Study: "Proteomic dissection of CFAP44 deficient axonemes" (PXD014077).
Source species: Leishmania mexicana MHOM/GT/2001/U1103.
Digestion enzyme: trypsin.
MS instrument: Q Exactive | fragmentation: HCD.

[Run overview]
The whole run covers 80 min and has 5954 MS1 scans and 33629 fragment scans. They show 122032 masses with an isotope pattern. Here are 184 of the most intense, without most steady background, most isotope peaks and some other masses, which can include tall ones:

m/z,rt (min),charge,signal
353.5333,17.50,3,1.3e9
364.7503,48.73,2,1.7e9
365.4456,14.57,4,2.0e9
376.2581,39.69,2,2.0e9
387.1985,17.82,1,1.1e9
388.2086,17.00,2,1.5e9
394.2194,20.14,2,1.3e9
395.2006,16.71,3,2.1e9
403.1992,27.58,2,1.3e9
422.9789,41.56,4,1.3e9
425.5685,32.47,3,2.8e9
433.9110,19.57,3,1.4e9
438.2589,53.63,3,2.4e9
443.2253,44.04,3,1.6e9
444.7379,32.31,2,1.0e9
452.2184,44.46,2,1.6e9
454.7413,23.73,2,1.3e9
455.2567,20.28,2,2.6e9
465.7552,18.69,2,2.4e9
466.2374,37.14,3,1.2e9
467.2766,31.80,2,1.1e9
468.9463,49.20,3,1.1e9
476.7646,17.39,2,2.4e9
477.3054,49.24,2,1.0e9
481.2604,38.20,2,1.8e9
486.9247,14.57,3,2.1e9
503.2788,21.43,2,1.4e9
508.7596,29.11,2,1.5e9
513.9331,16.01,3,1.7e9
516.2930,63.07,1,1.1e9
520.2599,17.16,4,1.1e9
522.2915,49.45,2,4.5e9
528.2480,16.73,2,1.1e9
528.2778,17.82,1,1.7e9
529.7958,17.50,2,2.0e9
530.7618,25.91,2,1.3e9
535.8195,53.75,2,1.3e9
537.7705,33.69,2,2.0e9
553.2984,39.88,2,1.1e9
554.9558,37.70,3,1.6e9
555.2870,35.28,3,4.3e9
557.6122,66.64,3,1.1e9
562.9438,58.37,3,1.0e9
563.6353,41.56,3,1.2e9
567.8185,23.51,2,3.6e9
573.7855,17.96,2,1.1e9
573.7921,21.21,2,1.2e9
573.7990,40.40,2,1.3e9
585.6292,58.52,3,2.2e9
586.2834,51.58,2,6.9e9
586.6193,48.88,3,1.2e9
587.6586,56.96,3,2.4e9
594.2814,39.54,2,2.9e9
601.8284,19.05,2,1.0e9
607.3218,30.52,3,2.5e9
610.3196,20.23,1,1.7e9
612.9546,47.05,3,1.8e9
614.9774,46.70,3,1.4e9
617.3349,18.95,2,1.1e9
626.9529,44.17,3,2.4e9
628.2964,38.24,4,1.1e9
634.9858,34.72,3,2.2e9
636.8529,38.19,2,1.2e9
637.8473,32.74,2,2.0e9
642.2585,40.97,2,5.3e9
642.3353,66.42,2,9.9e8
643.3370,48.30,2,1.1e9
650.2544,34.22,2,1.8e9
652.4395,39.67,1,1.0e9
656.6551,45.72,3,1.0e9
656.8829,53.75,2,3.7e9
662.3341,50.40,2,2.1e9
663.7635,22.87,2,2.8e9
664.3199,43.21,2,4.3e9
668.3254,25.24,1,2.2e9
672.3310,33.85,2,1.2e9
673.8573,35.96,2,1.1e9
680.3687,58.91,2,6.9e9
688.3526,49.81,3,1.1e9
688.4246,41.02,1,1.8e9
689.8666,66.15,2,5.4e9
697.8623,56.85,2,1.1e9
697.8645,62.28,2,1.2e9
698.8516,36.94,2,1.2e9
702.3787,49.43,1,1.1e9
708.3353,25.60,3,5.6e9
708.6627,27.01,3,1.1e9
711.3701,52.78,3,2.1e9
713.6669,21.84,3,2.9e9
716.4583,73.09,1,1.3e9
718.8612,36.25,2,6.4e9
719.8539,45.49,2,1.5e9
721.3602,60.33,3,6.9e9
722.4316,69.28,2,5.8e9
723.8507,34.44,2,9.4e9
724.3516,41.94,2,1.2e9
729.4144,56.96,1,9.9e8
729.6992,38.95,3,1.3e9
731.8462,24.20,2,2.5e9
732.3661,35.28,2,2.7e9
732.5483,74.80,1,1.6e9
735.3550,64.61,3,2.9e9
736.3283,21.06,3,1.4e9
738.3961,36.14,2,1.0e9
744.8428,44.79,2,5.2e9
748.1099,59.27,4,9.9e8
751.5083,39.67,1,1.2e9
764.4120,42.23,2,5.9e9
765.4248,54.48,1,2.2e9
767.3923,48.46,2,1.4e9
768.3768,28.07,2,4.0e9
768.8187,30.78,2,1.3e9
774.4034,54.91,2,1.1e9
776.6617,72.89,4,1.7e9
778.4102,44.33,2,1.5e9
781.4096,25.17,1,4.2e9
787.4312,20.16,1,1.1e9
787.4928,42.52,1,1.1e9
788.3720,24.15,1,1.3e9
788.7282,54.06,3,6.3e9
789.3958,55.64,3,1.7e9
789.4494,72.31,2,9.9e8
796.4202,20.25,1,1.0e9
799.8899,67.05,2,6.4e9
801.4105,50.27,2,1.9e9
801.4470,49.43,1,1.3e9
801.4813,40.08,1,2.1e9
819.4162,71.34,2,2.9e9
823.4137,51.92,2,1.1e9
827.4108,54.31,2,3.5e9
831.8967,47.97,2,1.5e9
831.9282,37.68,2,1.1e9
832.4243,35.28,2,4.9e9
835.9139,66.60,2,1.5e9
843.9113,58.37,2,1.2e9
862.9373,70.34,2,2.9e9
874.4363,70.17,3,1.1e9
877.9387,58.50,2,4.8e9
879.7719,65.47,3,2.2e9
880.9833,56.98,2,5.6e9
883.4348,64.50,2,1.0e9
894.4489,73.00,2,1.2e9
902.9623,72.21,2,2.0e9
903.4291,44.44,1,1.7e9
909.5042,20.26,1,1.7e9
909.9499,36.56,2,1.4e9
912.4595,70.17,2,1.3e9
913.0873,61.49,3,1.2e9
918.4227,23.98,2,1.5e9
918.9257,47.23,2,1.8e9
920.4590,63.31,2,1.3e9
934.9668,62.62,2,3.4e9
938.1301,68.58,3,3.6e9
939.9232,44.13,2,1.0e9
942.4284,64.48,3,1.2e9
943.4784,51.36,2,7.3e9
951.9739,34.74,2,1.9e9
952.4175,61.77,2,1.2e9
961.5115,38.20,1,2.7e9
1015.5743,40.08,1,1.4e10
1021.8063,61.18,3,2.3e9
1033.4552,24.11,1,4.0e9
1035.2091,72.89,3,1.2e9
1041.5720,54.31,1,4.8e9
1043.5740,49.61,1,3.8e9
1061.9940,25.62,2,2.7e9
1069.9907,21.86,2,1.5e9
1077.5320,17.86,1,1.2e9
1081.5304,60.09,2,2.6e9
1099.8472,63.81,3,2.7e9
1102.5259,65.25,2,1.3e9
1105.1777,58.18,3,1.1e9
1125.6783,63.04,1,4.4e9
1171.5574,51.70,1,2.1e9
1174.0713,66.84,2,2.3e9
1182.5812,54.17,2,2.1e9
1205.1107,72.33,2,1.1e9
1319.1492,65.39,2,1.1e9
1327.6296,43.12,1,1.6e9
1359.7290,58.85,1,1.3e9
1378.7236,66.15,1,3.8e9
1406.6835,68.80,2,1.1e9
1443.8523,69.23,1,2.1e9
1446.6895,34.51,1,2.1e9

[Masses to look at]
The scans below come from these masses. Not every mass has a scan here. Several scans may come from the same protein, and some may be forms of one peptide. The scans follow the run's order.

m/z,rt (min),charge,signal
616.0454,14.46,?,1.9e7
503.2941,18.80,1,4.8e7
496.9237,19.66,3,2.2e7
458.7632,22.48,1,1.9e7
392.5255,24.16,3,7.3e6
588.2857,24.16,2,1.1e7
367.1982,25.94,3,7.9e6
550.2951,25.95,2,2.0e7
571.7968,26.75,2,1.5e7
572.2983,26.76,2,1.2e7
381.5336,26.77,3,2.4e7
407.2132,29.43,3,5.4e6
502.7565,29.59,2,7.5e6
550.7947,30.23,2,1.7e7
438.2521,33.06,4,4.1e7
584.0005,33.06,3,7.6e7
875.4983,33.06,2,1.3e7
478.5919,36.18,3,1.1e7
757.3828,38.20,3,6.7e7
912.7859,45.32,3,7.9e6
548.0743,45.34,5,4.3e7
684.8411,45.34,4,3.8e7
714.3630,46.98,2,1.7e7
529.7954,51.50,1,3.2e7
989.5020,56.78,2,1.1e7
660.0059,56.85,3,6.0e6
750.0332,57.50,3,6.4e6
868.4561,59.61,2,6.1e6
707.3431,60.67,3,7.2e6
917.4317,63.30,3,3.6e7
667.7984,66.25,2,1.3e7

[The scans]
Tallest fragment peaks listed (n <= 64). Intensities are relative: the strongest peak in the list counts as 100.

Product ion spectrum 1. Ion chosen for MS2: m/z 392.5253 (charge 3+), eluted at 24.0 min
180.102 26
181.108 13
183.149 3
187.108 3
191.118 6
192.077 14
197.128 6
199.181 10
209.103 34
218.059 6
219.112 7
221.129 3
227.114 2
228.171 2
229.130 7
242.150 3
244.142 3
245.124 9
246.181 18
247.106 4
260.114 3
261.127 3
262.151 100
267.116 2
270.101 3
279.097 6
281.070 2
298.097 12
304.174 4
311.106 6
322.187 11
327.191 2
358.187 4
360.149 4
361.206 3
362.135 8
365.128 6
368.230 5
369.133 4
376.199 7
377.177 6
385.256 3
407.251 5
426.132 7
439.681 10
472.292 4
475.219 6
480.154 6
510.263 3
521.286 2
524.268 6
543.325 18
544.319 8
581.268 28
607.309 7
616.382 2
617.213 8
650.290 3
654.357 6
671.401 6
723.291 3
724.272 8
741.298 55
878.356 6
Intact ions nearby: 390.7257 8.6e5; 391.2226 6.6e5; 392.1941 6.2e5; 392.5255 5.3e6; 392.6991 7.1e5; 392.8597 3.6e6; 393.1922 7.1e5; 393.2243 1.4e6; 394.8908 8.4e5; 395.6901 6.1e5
Peptide candidates: {"ILAHC[+57.0215]GFDSR": "99%"}
Source protein: Uncharacterized protein (LMXM_14_1430, E9APZ1)
Peaks accounted for: 262.151 y2, 377.177 y3, 581.268 y5, 741.298 y6, 878.356 y7, 439.681 y7^2+, 244.142 y2-18, 245.124 y2-17, 360.149 y3-17, 723.291 y6-18, 724.272 y6-17, 199.181 a2, 181.108 internal AH-28, 209.103 internal AH, 218.059 internal C[+57.0215]G, 270.101 internal HC[+57.0215]-28, 298.097 internal HC[+57.0215], 322.187 internal LAH, 365.128 internal C[+57.0215]GF, 369.133 internal AHC[+57.0215], 480.154 internal C[+57.0215]GFD

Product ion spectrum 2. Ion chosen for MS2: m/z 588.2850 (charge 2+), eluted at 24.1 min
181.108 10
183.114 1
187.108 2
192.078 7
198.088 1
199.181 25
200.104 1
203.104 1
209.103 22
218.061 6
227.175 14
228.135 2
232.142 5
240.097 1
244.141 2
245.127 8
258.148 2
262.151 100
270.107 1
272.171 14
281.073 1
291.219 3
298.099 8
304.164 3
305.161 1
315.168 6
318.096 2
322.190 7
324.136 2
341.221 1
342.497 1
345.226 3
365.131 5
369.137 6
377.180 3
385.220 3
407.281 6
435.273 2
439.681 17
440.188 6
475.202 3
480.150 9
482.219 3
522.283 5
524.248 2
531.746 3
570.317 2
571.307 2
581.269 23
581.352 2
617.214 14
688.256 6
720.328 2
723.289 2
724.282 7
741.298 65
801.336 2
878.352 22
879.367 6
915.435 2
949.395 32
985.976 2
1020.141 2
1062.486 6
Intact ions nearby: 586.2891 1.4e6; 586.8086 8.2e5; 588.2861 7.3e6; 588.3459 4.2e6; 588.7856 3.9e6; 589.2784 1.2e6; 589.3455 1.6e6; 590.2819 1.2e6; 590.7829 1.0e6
The same neutral mass as scan 1, in a different charge state and at about the same time. Shared peaks include scan 1's y2, y3, y5, y6, y7 and y7^2+.
Peptide candidates: {"ILAHC[+57.0215]GFDSR": "99%"}
Source protein: Uncharacterized protein (LMXM_14_1430, E9APZ1)
Peaks accounted for: 262.151 y2, 377.180 y3, 524.248 y4, 581.269 y5, 741.298 y6, 878.352 y7, 439.681 y7^2+, 949.395 y8, 475.202 y8^2+, 1062.486 y9, 531.746 y9^2+, 227.175 b2, 435.273 b4, 244.141 y2-18, 245.127 y2-17, 723.289 y6-18, 724.282 y6-17, 199.181 a2, 181.108 internal AH-28, 209.103 internal AH, 218.061 internal C[+57.0215]G, 298.099 internal HC[+57.0215], 322.190 internal LAH, 365.131 internal C[+57.0215]GF, 369.137 internal AHC[+57.0215], 482.219 internal LAHC[+57.0215]

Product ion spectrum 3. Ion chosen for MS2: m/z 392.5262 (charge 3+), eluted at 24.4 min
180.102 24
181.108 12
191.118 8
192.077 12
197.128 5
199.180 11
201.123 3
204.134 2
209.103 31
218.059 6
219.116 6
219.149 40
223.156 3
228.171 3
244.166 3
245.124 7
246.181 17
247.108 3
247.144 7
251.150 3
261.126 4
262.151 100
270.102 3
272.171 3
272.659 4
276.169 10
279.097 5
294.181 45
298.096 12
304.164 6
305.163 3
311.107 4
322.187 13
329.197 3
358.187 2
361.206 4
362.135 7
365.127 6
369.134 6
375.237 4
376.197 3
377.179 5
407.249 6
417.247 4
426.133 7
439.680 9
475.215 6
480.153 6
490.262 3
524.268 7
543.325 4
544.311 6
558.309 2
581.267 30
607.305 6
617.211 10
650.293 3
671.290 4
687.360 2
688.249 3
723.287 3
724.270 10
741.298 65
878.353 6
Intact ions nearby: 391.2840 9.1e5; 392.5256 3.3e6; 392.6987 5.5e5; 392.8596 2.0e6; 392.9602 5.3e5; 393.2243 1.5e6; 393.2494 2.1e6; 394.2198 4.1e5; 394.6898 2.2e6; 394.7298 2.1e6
Same neutral mass as scan 2, in a different charge state and at about the same time. The peaks in common include scan 2's y2, y3, y5, y6, y7 and y7^2+.
Peptide candidates: {"ILAHC[+57.0215]GFDSR": "99%"}
Source protein: Uncharacterized protein (LMXM_14_1430, E9APZ1)
Peaks accounted for: 262.151 y2, 377.179 y3, 581.267 y5, 741.298 y6, 878.353 y7, 439.680 y7^2+, 245.124 y2-17, 723.287 y6-18, 724.270 y6-17, 199.180 a2, 322.187 internal LAH, 365.127 internal C[+57.0215]GF, 369.134 internal AHC[+57.0215], 480.153 internal C[+57.0215]GFD

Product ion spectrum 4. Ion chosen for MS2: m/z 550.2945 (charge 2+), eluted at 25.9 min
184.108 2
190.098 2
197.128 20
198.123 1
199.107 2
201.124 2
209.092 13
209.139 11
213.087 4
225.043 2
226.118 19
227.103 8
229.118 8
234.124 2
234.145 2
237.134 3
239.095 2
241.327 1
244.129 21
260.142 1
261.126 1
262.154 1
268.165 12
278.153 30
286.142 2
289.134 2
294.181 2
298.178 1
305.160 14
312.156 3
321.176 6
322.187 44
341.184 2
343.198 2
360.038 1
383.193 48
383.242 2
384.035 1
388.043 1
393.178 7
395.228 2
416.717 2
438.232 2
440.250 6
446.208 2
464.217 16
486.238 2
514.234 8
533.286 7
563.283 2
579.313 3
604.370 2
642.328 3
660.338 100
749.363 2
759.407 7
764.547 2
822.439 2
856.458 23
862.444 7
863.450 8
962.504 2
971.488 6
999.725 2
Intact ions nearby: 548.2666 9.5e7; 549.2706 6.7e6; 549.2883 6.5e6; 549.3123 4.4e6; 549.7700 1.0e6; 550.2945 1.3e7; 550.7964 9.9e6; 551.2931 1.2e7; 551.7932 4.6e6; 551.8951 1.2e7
Peptide candidates: {"KDPVPVADMK": "99%"}
Source protein: Uncharacterized protein (LMXM_14_1430, E9APZ1)
Peaks accounted for: 278.153 y2, 393.178 y3, 464.217 y4, 563.283 y5, 660.338 y6, 759.407 y7, 856.458 y8, 971.488 y9, 244.129 b2, 341.184 b3, 440.250 b4, 822.439 b8, 260.142 y2-18, 261.126 y2-17, 446.208 y4-18, 642.328 y6-18, 226.118 b2-18, 227.103 b2-17, 197.128 internal PV, 213.087 internal DP, 268.165 internal PVA, 286.142 internal VAD, 294.181 internal PVP, 312.156 internal DPV, 383.193 internal PVAD, 514.234 internal PVADM, 579.313 internal PVPVAD

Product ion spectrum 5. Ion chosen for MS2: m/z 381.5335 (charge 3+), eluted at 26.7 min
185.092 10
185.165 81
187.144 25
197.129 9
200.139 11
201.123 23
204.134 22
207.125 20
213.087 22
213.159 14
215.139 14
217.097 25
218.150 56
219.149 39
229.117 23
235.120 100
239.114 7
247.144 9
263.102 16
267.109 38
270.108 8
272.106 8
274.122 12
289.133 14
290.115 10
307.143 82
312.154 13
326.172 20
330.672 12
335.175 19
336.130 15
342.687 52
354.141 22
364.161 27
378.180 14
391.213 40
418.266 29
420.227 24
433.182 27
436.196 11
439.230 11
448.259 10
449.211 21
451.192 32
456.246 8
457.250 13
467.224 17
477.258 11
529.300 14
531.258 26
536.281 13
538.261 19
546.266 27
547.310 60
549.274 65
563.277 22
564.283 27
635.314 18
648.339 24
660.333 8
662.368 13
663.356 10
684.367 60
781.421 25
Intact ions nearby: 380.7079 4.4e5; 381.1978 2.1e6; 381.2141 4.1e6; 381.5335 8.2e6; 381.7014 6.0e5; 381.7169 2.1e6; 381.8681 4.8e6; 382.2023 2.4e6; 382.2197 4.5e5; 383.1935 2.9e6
Peptide candidates: {"VFDPHESIAK": "99%"}
Source protein: Uncharacterized protein (LMXM_14_1430, E9APZ1)
Peaks accounted for: 218.150 y2, 418.266 y4, 547.310 y5, 684.367 y6, 342.687 y6^2+, 781.421 y7, 391.213 y7^2+, 247.144 b2, 200.139 y2-18, 201.123 y2-17, 529.300 y5-18, 219.149 a2, 336.130 internal HES-18, 354.141 internal HES, 364.161 internal PHE, 451.192 internal PHES, 467.224 internal HESI, 635.314 internal PHESIA

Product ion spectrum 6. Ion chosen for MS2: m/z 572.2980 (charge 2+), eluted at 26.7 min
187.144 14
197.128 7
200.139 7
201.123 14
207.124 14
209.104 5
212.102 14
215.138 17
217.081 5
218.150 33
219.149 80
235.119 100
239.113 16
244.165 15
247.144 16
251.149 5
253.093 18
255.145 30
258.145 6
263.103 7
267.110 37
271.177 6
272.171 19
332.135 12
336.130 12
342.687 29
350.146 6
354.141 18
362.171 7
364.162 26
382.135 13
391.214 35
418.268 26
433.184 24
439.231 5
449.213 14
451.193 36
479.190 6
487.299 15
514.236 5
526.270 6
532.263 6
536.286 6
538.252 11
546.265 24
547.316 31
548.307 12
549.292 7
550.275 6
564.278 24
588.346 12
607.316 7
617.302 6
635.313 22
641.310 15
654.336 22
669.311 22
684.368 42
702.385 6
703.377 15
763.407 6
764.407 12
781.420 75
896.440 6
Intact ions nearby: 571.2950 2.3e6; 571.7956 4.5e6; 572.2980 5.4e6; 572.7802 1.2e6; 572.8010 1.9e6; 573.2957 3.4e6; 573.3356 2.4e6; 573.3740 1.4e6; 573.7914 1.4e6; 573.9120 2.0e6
Peptide candidates: {"VFDPHESIAK with an M+1 precursor": "99%"}
Source protein: Uncharacterized protein (LMXM_14_1430, E9APZ1)
Peaks accounted for: 218.150 y2, 418.268 y4, 684.368 y6, 342.687 y6^2+, 781.420 y7, 391.214 y7^2+, 896.440 y8, 247.144 b2, 362.171 b3, 200.139 y2-18, 201.123 y2-17, 763.407 y7-18, 219.149 a2, 336.130 internal HES-18, 350.146 internal DPH, 354.141 internal HES, 364.162 internal PHE, 451.193 internal PHES, 479.190 internal DPHE, 564.278 internal PHESI, 635.313 internal PHESIA, 764.407 y7-18 isotope

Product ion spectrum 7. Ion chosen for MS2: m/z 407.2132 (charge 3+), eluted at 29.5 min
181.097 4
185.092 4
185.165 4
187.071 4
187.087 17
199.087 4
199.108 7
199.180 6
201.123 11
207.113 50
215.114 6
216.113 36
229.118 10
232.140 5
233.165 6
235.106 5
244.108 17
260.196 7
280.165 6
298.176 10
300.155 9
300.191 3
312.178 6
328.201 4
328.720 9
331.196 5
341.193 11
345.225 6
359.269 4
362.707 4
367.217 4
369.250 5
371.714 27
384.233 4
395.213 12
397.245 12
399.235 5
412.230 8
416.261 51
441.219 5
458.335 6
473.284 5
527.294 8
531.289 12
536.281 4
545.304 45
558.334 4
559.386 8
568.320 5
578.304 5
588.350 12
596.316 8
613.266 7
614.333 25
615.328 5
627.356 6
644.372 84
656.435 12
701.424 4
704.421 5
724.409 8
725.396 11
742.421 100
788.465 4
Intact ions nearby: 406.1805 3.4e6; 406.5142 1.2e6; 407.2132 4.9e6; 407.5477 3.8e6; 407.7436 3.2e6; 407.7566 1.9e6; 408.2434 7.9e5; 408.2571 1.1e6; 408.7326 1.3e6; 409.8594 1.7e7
Peptide candidates: {"AYGWPSRAPSK": "90%"}
Source protein: Uncharacterized protein (LMXM_14_1430, E9APZ1)
Peaks accounted for: 331.196 y3, 558.334 y5, 742.421 y7, 371.714 y7^2+, 235.106 b2, 627.356 y6-18, 724.409 y7-18, 725.396 y7-17, 362.707 y7-18^2+, 207.113 a2, 341.193 internal PSR, 412.230 internal PSRA, 596.316 internal PSRAPS

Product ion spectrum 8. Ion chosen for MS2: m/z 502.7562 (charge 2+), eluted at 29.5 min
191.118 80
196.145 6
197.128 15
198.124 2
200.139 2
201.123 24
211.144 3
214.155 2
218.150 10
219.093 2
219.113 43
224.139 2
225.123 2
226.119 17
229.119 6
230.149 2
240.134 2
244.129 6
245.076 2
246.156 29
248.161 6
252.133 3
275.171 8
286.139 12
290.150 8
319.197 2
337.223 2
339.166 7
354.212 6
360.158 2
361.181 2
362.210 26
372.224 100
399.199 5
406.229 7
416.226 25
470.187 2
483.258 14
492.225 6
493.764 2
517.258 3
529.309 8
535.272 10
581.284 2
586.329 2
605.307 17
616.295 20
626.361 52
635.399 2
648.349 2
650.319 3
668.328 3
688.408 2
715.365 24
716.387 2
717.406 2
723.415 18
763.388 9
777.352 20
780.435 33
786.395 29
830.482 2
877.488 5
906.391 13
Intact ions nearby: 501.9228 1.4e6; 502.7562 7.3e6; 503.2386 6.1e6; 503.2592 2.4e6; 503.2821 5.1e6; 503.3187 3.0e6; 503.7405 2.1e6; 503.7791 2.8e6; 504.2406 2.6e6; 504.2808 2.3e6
Peptide candidates: {"AFAVDEPGAK": "99%"}
Source protein: Uncharacterized protein (LMXM_14_1430, E9APZ1)
Peaks accounted for: 218.150 y2, 275.171 y3, 372.224 y4, 616.295 y6, 715.365 y7, 786.395 y8, 219.113 b2, 290.150 b3, 200.139 y2-18, 201.123 y2-17, 354.212 y4-18, 483.258 y5-18, 191.118 a2, 226.119 internal PGA, 245.076 internal DE
Probably mixed in: VEGDIMDAR (2+), giving 229.119 b2, 246.156 y2, 286.139 b3, 361.181 y3, 492.225 y4, 605.307 y5, 777.352 y7

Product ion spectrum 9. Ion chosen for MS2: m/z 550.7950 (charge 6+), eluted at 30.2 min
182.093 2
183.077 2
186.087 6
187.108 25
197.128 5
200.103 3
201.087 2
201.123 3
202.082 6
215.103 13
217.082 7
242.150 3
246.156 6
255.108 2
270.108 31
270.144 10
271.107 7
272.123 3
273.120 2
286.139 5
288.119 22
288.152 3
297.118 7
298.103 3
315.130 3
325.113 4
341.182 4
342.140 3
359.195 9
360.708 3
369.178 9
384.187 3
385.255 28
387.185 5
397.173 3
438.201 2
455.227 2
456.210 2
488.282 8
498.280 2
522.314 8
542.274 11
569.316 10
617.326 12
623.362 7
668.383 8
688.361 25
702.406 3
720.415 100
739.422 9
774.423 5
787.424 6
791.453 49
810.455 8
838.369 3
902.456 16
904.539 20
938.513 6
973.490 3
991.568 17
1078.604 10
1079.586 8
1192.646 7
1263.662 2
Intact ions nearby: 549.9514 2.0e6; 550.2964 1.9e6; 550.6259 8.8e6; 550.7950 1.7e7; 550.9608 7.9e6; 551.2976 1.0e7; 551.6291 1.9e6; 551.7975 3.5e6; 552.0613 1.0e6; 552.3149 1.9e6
Peptide candidates: unassigned

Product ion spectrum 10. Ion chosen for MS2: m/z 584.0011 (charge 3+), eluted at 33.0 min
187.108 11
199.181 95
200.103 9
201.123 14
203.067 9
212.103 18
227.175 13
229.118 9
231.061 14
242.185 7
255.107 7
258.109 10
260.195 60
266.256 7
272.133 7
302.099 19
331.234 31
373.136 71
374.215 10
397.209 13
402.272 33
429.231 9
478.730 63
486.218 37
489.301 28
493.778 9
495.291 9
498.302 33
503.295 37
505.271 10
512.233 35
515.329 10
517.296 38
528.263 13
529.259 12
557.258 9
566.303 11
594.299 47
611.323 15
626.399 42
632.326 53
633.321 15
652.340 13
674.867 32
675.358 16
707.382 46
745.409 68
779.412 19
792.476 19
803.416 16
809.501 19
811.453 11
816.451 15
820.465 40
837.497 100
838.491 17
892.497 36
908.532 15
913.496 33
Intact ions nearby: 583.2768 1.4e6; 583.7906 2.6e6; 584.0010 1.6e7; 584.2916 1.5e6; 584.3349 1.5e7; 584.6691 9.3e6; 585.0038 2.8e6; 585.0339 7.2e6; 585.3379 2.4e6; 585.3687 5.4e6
Peptide candidates: {"LLDRKPNPAIDDAALK": "99%"}
Source protein: Uncharacterized protein (LMXM_14_1430, E9APZ1)
Peaks accounted for: 260.195 y2, 331.234 y3, 402.272 y4, 517.296 y5, 632.326 y6, 745.409 y7, 816.451 y8, 913.496 y9, 227.175 b2, 498.302 b4, 626.399 b5, 837.497 b7, 503.295 b9^2+, 674.867 b12^2+, 242.185 y2-18, 505.271 y10-18^2+, 820.465 b7-17, 199.181 a2, 809.501 a7, 201.123 internal LD-28, 203.067 internal DD-28, 212.103 internal PN, 229.118 internal LD, 231.061 internal DD, 258.109 internal DAA, 272.133 internal DR, 302.099 internal DDA, 373.136 internal DDAA, 397.209 internal PAID, 512.233 internal PAIDD

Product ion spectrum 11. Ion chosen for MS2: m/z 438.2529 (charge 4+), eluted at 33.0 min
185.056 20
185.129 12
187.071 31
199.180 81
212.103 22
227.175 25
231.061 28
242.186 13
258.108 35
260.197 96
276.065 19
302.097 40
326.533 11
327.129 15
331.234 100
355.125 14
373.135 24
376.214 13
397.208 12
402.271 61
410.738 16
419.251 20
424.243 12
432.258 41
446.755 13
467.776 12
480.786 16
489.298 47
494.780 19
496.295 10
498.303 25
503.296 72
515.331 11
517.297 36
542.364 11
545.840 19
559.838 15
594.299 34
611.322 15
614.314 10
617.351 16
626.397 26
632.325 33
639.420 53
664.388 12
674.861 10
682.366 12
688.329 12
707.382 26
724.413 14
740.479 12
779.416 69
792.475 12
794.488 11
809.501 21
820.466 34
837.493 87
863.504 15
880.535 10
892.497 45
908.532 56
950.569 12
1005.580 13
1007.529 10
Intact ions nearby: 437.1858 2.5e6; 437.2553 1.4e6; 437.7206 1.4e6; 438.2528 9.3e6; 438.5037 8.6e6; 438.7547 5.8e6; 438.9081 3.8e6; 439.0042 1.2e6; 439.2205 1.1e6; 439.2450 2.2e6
The same neutral mass as scan 10, in a different charge state and at about the same time. Shared peaks include that scan's b7, b9^2+, b12^2+, y2, y3, y4, y5 and y6.
Peptide candidates: {"LLDRKPNPAIDDAALK": "99%"}
Source protein: Uncharacterized protein (LMXM_14_1430, E9APZ1)
Peaks accounted for: 260.197 y2, 331.234 y3, 402.271 y4, 517.297 y5, 632.325 y6, 227.175 b2, 498.303 b4, 626.397 b5, 837.493 b7, 419.251 b7^2+, 467.776 b8^2+, 1005.580 b9, 503.296 b9^2+, 559.838 b10^2+, 617.351 b11^2+, 674.861 b12^2+, 242.186 y2-18, 614.314 y6-18, 820.466 b7-17, 410.738 b7-17^2+, 494.780 b9-17^2+, 199.180 a2, 809.501 a7, 185.129 internal AI, 187.071 internal DA, 212.103 internal PN, 231.061 internal DD, 258.108 internal DAA, 302.097 internal DDA, 373.135 internal DDAA, 397.208 internal PAID, 496.295 internal RKPN

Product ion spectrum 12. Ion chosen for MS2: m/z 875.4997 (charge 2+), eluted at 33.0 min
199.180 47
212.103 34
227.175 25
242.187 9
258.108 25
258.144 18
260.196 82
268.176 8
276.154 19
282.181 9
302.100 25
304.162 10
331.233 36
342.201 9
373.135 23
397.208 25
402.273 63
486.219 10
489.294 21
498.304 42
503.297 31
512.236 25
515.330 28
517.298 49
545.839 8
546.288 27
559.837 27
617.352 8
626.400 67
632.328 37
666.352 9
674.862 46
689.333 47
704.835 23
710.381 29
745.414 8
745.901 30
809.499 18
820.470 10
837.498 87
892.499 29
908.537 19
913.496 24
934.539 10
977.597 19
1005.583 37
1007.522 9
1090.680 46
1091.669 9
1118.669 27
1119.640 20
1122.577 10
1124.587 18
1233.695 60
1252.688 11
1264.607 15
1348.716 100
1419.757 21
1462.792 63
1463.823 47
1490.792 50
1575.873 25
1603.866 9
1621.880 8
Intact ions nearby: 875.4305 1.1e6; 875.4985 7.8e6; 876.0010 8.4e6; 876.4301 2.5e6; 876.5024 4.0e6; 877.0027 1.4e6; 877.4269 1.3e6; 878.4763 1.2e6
Same neutral mass as scan 11, at another charge and at about the same time. The peaks in common include scan 11's b10^2+, b11^2+, b12^2+, y2, y3, y4, y5 and y6.
Peptide candidates: {"LLDRKPNPAIDDAALK": "99%"}
Source protein: Uncharacterized protein (LMXM_14_1430, E9APZ1)
Peaks accounted for: 260.196 y2, 331.233 y3, 402.273 y4, 517.298 y5, 632.328 y6, 745.414 y7, 913.496 y9, 1124.587 y11, 1252.688 y12, 227.175 b2, 342.201 b3, 498.304 b4, 626.400 b5, 837.498 b7, 934.539 b8, 1005.583 b9, 503.297 b9^2+, 1118.669 b10, 559.837 b10^2+, 1233.695 b11, 617.352 b11^2+, 1348.716 b12, 674.862 b12^2+, 1419.757 b13, 710.381 b13^2+, 1490.792 b14, 745.901 b14^2+, 1603.866 b15, 242.187 y2-18, 820.470 b7-17, 666.352 b12-17^2+, 199.180 a2, 809.499 a7, 1462.792 a14, 1575.873 a15, 212.103 internal PN, 258.108 internal DAA, 282.181 internal PAI, 302.100 internal DDA, 373.135 internal DDAA, 397.208 internal PAID, 512.236 internal PAIDD

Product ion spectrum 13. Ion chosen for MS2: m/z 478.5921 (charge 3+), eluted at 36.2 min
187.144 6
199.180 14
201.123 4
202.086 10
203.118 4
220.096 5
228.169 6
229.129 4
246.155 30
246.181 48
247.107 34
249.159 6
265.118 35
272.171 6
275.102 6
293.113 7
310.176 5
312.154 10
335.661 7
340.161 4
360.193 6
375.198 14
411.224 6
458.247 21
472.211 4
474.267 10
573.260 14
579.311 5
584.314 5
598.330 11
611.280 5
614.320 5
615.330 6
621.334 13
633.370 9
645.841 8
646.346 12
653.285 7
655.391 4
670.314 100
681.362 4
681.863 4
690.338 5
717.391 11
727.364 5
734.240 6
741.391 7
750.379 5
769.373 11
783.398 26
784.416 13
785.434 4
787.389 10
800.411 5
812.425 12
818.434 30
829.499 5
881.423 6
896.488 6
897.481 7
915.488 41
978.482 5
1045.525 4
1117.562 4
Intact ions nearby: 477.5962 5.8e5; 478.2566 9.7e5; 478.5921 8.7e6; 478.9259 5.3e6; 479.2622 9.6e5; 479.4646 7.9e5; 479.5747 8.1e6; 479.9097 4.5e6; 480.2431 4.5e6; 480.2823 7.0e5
Peptide candidates: {"EYILPTAREDVK": "99%"}
Source protein: Uncharacterized protein (LMXM_14_1430, E9APZ1)
Peaks accounted for: 246.181 y2, 646.346 y5, 818.434 y7, 915.488 y8, 458.247 y8^2+, 293.113 b2, 228.169 y2-18, 897.481 y8-18, 275.102 b2-18, 265.118 a2, 472.211 internal ARED, 670.314 internal PTARED

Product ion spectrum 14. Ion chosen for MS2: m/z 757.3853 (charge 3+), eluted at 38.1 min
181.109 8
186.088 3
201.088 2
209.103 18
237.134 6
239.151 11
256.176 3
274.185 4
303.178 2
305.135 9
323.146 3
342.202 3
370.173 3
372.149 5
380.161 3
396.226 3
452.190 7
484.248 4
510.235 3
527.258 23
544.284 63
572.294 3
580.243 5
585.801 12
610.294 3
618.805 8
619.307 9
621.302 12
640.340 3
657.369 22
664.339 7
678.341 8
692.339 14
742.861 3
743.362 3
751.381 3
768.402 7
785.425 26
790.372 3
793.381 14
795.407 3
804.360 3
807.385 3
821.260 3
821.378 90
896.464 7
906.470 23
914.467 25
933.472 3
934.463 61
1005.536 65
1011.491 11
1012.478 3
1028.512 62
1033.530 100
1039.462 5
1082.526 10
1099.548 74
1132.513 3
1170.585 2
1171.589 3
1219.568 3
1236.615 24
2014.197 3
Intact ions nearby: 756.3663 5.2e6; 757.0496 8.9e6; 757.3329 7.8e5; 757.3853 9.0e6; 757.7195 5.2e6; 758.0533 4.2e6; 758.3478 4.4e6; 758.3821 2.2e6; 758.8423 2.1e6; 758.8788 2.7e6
Peptide candidates: {"VRDSYAELVHANEQLPSGQR with an M+1 precursor": "99%"}
Source protein: Uncharacterized protein (LMXM_14_1430, E9APZ1)
Peaks accounted for: 303.178 y2, 544.284 y5, 657.369 y6, 785.425 y7, 914.467 y8, 1028.512 y9, 1099.548 y10, 1236.615 y11, 618.805 y11^2+, 256.176 b2, 621.302 b5, 692.339 b6, 821.378 b7, 934.463 b8, 1033.530 b9, 1170.585 b10, 585.801 b10^2+, 678.341 b12^2+, 742.861 b13^2+, 527.258 y5-17, 640.340 y6-17, 768.402 y7-17, 896.464 y8-18, 1011.491 y9-17, 1082.526 y10-17, 610.294 y11-17^2+, 239.151 b2-17, 804.360 b7-17, 664.339 a6, 793.381 a7, 906.470 a8, 1005.536 a9, 751.381 p-17^3+, 181.109 internal HA-28, 186.088 internal AN, 201.088 internal AE, 209.103 internal HA, 237.134 internal VH, 323.146 internal HAN, 342.202 internal ELV, 370.173 internal PSGQ, 372.149 internal NEQ, 452.190 internal HANE, 619.307 y11^2+ isotope, 743.362 b13^2+ isotope, 1171.589 b10 isotope

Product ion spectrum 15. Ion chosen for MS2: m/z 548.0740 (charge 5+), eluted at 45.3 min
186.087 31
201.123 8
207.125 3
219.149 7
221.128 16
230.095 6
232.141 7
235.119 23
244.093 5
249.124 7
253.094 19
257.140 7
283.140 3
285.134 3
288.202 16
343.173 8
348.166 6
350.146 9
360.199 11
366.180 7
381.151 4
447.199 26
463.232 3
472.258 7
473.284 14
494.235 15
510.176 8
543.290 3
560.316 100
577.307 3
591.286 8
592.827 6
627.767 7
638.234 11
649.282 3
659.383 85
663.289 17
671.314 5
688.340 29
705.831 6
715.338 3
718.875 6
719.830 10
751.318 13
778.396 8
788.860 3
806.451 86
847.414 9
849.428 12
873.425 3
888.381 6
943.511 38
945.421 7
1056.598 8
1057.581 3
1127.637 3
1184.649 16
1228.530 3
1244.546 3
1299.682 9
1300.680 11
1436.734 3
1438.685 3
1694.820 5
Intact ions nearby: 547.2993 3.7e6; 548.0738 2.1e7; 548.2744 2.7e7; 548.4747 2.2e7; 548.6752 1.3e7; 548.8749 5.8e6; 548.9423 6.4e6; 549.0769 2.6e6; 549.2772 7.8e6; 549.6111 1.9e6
Peptide candidates: {"GLGQPPHDIQPC[+57.0215]HDGAIHFVSLQGR": "99%"}
Source protein: Uncharacterized protein (LMXM_14_1430, E9APZ1)
Peaks accounted for: 232.141 y2, 360.199 y3, 473.284 y4, 560.316 y5, 659.383 y6, 806.451 y7, 943.511 y8, 472.258 y8^2+, 1056.598 y9, 1127.637 y10, 1184.649 y11, 592.827 y11^2+, 1299.682 y12, 1436.734 y13, 718.875 y13^2+, 847.414 y15^2+, 343.173 y3-17, 543.290 y5-17, 186.087 internal GQ, 201.123 internal SL, 207.125 internal PH-28, 235.119 internal PH, 244.093 internal DGA, 253.094 internal HD, 257.140 internal HF-28, 283.140 internal GQP, 285.134 internal HF, 350.146 internal PHD, 381.151 internal HDGA, 447.199 internal PPHD, 463.232 internal PHDI, 494.235 internal HDIQ, 510.176 internal PC[+57.0215]HD, 591.286 internal PHDIQ, 638.234 internal PC[+57.0215]HDGA, 688.340 internal PPHDIQ, 1300.680 y12 isotope

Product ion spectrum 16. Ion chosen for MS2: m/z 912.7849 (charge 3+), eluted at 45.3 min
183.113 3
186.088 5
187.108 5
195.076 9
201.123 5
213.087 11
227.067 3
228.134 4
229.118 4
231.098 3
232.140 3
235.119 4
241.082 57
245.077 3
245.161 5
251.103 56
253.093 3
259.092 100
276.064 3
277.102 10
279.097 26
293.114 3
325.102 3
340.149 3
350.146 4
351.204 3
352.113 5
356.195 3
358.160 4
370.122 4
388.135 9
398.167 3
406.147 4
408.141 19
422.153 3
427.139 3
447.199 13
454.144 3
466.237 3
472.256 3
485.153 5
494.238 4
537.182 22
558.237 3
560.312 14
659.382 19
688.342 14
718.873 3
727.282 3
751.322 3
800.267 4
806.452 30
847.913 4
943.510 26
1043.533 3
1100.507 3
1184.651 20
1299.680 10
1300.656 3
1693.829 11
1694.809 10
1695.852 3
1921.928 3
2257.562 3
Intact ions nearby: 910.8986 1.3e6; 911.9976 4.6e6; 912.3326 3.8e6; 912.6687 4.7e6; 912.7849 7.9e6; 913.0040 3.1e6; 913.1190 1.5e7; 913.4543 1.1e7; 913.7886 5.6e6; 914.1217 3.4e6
The same neutral mass as scan 15, in a different charge state and at about the same time. Shared peaks include scan 15's y5, y6, y7, y8, y8^2+, y11, y12 and y13^2+.
Peptide candidates: {"GLGQPPHDIQPC[+57.0215]HDGAIHFVSLQGR": "90%"}
Source protein: Uncharacterized protein (LMXM_14_1430, E9APZ1)
Peaks accounted for: 232.140 y2, 560.312 y5, 659.382 y6, 806.452 y7, 943.510 y8, 472.256 y8^2+, 1184.651 y11, 1299.680 y12, 718.873 y13^2+, 1693.829 y15, 228.134 b3, 356.195 b4, 1043.533 b10, 350.146 internal PHD, 447.199 internal PPHD, 494.238 internal HDIQ, 688.342 internal PPHDIQ

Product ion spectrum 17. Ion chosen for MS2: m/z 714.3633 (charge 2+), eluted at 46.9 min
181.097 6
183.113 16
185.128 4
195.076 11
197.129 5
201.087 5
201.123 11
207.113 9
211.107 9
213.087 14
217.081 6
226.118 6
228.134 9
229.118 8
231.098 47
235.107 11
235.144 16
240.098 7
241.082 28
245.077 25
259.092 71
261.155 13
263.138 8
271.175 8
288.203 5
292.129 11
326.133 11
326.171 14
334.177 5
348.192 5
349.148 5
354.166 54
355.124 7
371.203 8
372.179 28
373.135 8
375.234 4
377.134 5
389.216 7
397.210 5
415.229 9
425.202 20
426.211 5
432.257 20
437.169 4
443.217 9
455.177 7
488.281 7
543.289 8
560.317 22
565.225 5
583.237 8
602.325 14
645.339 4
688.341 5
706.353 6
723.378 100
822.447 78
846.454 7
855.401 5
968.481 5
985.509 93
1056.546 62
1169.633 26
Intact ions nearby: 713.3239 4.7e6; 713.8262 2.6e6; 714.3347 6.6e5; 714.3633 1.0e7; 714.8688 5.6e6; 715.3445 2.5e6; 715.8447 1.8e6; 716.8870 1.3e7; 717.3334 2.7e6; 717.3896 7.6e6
Peptide candidates: {"EELAYVYQGSIR": "99%"}
Source protein: Uncharacterized protein (LMXM_14_1430, E9APZ1)
Peaks accounted for: 288.203 y2, 375.234 y3, 432.257 y4, 560.317 y5, 723.378 y6, 822.447 y7, 985.509 y8, 1056.546 y9, 1169.633 y10, 259.092 b2, 372.179 b3, 443.217 b4, 271.175 y2-17, 415.229 y4-17, 543.289 y5-17, 706.353 y6-17, 968.481 y8-17, 241.082 b2-18, 354.166 b3-18, 425.202 b4-18, 231.098 a2, 183.113 internal SI-18, 185.128 internal LA, 201.123 internal SI, 207.113 internal AY-28, 235.107 internal AY, 235.144 internal YV-28, 263.138 internal YV, 292.129 internal YQ, 334.177 internal AYV, 348.192 internal LAY, 349.148 internal YQG

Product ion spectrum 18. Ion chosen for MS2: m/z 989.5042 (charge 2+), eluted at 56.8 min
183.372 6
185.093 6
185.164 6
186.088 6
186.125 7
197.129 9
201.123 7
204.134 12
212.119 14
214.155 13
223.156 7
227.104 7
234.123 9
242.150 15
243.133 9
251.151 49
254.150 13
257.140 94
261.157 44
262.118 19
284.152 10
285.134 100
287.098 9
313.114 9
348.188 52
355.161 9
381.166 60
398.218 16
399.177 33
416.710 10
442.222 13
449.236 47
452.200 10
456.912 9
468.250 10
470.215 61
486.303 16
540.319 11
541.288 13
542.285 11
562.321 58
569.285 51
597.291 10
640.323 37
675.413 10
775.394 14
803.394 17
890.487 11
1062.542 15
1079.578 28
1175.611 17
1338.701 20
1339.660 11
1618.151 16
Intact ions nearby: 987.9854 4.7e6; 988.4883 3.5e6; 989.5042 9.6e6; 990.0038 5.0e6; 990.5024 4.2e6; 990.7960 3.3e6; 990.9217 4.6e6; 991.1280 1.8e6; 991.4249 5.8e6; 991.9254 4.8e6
Peptide candidates: {"HFNAVAYLGDNTLLTSGGK": "99%"}
Source protein: Uncharacterized protein (LMXM_14_1430, E9APZ1)
Peaks accounted for: 204.134 y2, 261.157 y3, 348.188 y4, 449.236 y5, 562.321 y6, 675.413 y7, 890.487 y9, 1062.542 y11, 1175.611 y12, 1338.701 y13, 285.134 b2, 399.177 b3, 470.215 b4, 569.285 b5, 640.323 b6, 803.394 b7, 186.125 y2-18, 381.166 b3-18, 452.200 b4-18, 257.140 a2, 442.222 a4, 541.288 a5, 775.394 a7, 186.088 internal NA, 234.123 internal FN-28, 242.150 internal AVA, 262.118 internal FN, 287.098 internal GDN

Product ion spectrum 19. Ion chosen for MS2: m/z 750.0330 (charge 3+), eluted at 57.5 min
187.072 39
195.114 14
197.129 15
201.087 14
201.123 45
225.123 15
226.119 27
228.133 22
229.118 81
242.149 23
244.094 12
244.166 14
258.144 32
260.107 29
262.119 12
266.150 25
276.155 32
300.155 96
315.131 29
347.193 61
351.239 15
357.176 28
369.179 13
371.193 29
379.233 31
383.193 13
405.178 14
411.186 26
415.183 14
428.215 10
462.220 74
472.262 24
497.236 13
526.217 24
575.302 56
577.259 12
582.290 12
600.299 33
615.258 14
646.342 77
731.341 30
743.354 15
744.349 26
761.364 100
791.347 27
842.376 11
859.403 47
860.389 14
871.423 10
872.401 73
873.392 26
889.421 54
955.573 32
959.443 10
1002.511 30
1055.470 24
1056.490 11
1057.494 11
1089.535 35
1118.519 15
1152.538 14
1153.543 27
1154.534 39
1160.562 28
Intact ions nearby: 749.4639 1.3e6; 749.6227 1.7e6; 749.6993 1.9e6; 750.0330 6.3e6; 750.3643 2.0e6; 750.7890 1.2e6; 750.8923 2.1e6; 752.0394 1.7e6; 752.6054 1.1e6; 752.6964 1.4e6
Peptide candidates: {"LNKDEMQLDASLQDALDAEK with an M+1 precursor": "99%"}
Source protein: Uncharacterized protein (LMXM_14_1430, E9APZ1)
Peaks accounted for: 276.155 y2, 347.193 y3, 462.220 y4, 575.302 y5, 646.342 y6, 761.364 y7, 889.421 y8, 1002.511 y9, 1089.535 y10, 1160.562 y11, 228.133 b2, 600.299 b5, 731.341 b6, 859.403 b7, 258.144 y2-18, 743.354 y7-18, 744.349 y7-17, 871.423 y8-18, 872.401 y8-17, 582.290 b5-18, 842.376 b7-17, 187.072 internal DA, 201.087 internal AE, 201.123 internal SL, 229.118 internal LD, 242.149 internal QL, 244.094 internal QD, 260.107 internal MQ, 300.155 internal LDA, 315.131 internal QDA, 357.176 internal QLD, 371.193 internal ALDA, 415.183 internal DALD, 428.215 internal QLDA

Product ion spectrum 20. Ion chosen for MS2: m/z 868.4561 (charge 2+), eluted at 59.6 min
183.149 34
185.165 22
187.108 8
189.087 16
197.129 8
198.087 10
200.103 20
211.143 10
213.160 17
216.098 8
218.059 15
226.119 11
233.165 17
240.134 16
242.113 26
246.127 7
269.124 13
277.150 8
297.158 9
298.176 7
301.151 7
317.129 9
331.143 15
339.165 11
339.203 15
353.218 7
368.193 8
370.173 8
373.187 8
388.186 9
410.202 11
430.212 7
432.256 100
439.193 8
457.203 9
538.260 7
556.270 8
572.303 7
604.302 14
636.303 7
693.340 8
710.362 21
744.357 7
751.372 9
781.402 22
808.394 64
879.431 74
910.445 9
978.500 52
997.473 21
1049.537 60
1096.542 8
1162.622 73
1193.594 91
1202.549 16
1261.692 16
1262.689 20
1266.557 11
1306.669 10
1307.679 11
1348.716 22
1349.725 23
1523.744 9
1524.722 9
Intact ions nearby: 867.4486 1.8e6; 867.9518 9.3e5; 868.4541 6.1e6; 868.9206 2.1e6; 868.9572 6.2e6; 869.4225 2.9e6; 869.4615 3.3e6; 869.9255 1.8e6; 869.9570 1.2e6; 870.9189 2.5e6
Peptide candidates: {"STAQSVLAVAGFGDGTVR": "99%"}
Source protein: Uncharacterized protein (LMXM_14_1430, E9APZ1)
Peaks accounted for: 432.256 y4, 604.302 y6, 751.372 y7, 808.394 y8, 879.431 y9, 978.500 y10, 1049.537 y11, 1162.622 y12, 1261.692 y13, 1348.716 y14, 189.087 b2, 388.186 b4, 242.113 b3-18, 370.173 b4-18, 457.203 b5-18, 556.270 b6-18, 185.165 internal VL-28, 187.108 internal SV, 198.087 internal QS-18, 200.103 internal AQ, 213.160 internal VL, 216.098 internal QS, 301.151 internal TAQ, 1262.689 y13 isotope, 1349.725 y14 isotope

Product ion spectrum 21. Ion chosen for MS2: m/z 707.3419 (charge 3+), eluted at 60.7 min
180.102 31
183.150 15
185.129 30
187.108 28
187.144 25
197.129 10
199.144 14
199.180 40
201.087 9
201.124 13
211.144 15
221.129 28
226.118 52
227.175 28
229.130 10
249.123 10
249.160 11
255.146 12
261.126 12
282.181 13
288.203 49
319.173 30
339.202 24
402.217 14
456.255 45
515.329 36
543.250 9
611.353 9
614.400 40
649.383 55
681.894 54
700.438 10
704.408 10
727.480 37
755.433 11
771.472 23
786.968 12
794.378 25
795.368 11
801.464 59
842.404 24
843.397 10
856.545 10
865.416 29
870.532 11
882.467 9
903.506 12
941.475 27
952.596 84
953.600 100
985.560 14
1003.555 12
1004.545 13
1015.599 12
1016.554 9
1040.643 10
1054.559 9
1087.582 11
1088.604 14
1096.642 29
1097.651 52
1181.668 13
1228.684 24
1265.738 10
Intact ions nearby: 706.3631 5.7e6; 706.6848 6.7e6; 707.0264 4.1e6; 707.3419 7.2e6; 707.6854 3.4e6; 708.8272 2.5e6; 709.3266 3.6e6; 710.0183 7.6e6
Peptide candidates: {"TFAGGAEVGYSTLAFNVDGSR with an M+1 precursor": "70%"}
Source protein: Uncharacterized protein (LMXM_14_1430, E9APZ1), if the peptide is right
Peaks accounted for: 319.173 y3, 794.378 y7, 865.416 y8, 249.123 b2, 221.129 a2

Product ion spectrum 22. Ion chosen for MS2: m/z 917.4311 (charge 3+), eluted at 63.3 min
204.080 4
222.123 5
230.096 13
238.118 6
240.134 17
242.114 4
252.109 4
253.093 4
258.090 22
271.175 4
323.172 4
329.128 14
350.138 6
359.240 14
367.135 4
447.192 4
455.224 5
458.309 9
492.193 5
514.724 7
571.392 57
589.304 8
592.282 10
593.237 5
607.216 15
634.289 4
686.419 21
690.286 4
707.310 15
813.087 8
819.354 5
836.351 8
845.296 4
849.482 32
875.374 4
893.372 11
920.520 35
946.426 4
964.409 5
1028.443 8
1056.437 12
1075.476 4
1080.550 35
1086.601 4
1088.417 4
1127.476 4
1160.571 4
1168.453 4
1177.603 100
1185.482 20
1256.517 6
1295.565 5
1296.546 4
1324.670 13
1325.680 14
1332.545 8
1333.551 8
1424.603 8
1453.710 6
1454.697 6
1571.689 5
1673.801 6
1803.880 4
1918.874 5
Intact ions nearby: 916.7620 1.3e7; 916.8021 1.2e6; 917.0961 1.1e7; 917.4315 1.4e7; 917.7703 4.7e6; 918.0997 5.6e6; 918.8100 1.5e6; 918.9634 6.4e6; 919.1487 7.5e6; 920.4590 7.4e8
Peptide candidates: {"APAPGSVNHDEGYEFPC[+57.0215]AYDLVAIR with an M+2 precursor": "99%"}
Source protein: Uncharacterized protein (LMXM_14_1430, E9APZ1)
Peaks accounted for: 359.240 y3, 458.309 y4, 571.392 y5, 686.419 y6, 849.482 y7, 920.520 y8, 1080.550 y9, 1177.603 y10, 589.304 y10^2+, 1324.670 y11, 1453.710 y12, 1673.801 y14, 240.134 b3, 1075.476 b11, 1295.565 b13, 1424.603 b14, 271.175 y2-17, 1160.571 y10-17, 222.123 b3-18, 230.096 internal PC[+57.0215]-28, 242.114 internal PGS, 252.109 internal NH, 253.093 internal HD, 258.090 internal PC[+57.0215], 323.172 internal PAPG, 329.128 internal PC[+57.0215]A, 367.135 internal NHD, 455.224 internal PGSVN, 492.193 internal PC[+57.0215]AY, 592.282 internal PGSVNH, 607.216 internal PC[+57.0215]AYD, 1325.680 y11 isotope

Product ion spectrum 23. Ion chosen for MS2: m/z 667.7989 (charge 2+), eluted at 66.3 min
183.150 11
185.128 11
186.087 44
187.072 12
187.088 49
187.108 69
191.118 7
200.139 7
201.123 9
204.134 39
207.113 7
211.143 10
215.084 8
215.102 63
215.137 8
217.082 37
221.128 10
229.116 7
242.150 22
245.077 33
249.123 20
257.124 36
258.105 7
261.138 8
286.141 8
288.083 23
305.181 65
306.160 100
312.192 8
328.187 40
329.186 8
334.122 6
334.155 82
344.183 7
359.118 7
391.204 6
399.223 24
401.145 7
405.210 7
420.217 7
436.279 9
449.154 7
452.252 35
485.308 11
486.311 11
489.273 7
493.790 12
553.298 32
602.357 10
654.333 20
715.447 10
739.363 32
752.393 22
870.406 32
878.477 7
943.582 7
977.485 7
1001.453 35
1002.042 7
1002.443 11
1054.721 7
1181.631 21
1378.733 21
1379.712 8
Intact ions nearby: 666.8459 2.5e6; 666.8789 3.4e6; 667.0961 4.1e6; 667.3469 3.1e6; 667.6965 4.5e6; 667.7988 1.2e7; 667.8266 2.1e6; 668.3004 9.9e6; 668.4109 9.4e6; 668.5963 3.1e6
Peptide candidates: {"FWMMADTFTGK": "99%"}
Source protein: Uncharacterized protein (LMXM_14_1430, E9APZ1)
Peaks accounted for: 204.134 y2, 305.181 y3, 452.252 y4, 553.298 y5, 739.363 y7, 870.406 y8, 1001.453 y9, 334.155 b2, 187.108 y2-17, 306.160 a2, 449.154 internal MMAD

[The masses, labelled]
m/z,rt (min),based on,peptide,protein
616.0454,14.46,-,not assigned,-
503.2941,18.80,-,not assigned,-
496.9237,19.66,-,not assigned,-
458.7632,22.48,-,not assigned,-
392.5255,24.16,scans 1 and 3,ILAHC[+57.0215]GFDSR,Uncharacterized protein (E9APZ1)
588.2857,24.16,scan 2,ILAHC[+57.0215]GFDSR,Uncharacterized protein (E9APZ1)
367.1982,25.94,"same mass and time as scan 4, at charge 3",KDPVPVADMK,Uncharacterized protein (E9APZ1)
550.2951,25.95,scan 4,KDPVPVADMK,Uncharacterized protein (E9APZ1)
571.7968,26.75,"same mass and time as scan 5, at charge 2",VFDPHESIAK,Uncharacterized protein (E9APZ1)
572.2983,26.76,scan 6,VFDPHESIAK with an M+1 precursor,Uncharacterized protein (E9APZ1)
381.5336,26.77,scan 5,VFDPHESIAK,Uncharacterized protein (E9APZ1)
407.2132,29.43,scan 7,AYGWPSRAPSK,Uncharacterized protein (E9APZ1)
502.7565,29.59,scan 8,AFAVDEPGAK,Uncharacterized protein (E9APZ1)
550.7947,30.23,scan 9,not assigned,-
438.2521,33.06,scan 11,LLDRKPNPAIDDAALK,Uncharacterized protein (E9APZ1)
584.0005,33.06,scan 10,LLDRKPNPAIDDAALK,Uncharacterized protein (E9APZ1)
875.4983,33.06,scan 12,LLDRKPNPAIDDAALK,Uncharacterized protein (E9APZ1)
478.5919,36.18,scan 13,EYILPTAREDVK,Uncharacterized protein (E9APZ1)
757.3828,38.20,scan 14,VRDSYAELVHANEQLPSGQR with an M+1 precursor,Uncharacterized protein (E9APZ1)
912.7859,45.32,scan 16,GLGQPPHDIQPC[+57.0215]HDGAIHFVSLQGR,Uncharacterized protein (E9APZ1)
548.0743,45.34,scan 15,GLGQPPHDIQPC[+57.0215]HDGAIHFVSLQGR,Uncharacterized protein (E9APZ1)
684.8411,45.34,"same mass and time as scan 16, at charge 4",GLGQPPHDIQPC[+57.0215]HDGAIHFVSLQGR,Uncharacterized protein (E9APZ1)
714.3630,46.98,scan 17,EELAYVYQGSIR,Uncharacterized protein (E9APZ1)
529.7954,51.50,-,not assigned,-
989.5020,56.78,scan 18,HFNAVAYLGDNTLLTSGGK,Uncharacterized protein (E9APZ1)
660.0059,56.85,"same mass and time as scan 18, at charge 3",HFNAVAYLGDNTLLTSGGK,Uncharacterized protein (E9APZ1)
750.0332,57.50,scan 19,LNKDEMQLDASLQDALDAEK with an M+1 precursor,Uncharacterized protein (E9APZ1)
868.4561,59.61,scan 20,STAQSVLAVAGFGDGTVR,Uncharacterized protein (E9APZ1)
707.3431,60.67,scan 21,TFAGGAEVGYSTLAFNVDGSR with an M+1 precursor (uncertain),"Uncharacterized protein (E9APZ1), if the peptide is right"
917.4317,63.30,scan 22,APAPGSVNHDEGYEFPC[+57.0215]AYDLVAIR with an M+2 precursor,Uncharacterized protein (E9APZ1)
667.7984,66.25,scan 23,FWMMADTFTGK,Uncharacterized protein (E9APZ1)

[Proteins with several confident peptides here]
- Scans 1, 2, 3, 4, 5, 6, 7, 8, 10, 11, 12, 13, 14, 15, 16, 17, 18, 19, 20, 22 and 23: 15 peptides of Uncharacterized protein (LMXM_14_1430, E9APZ1). These scans cover residues 29-57, 106-116, 193-203, 255-289, 430-439, 445-462, 562-586, 638-649, 838-877, 887-898, 931-940 and 1040-1055 of its 1754 residues. Scan 21 may belong here too.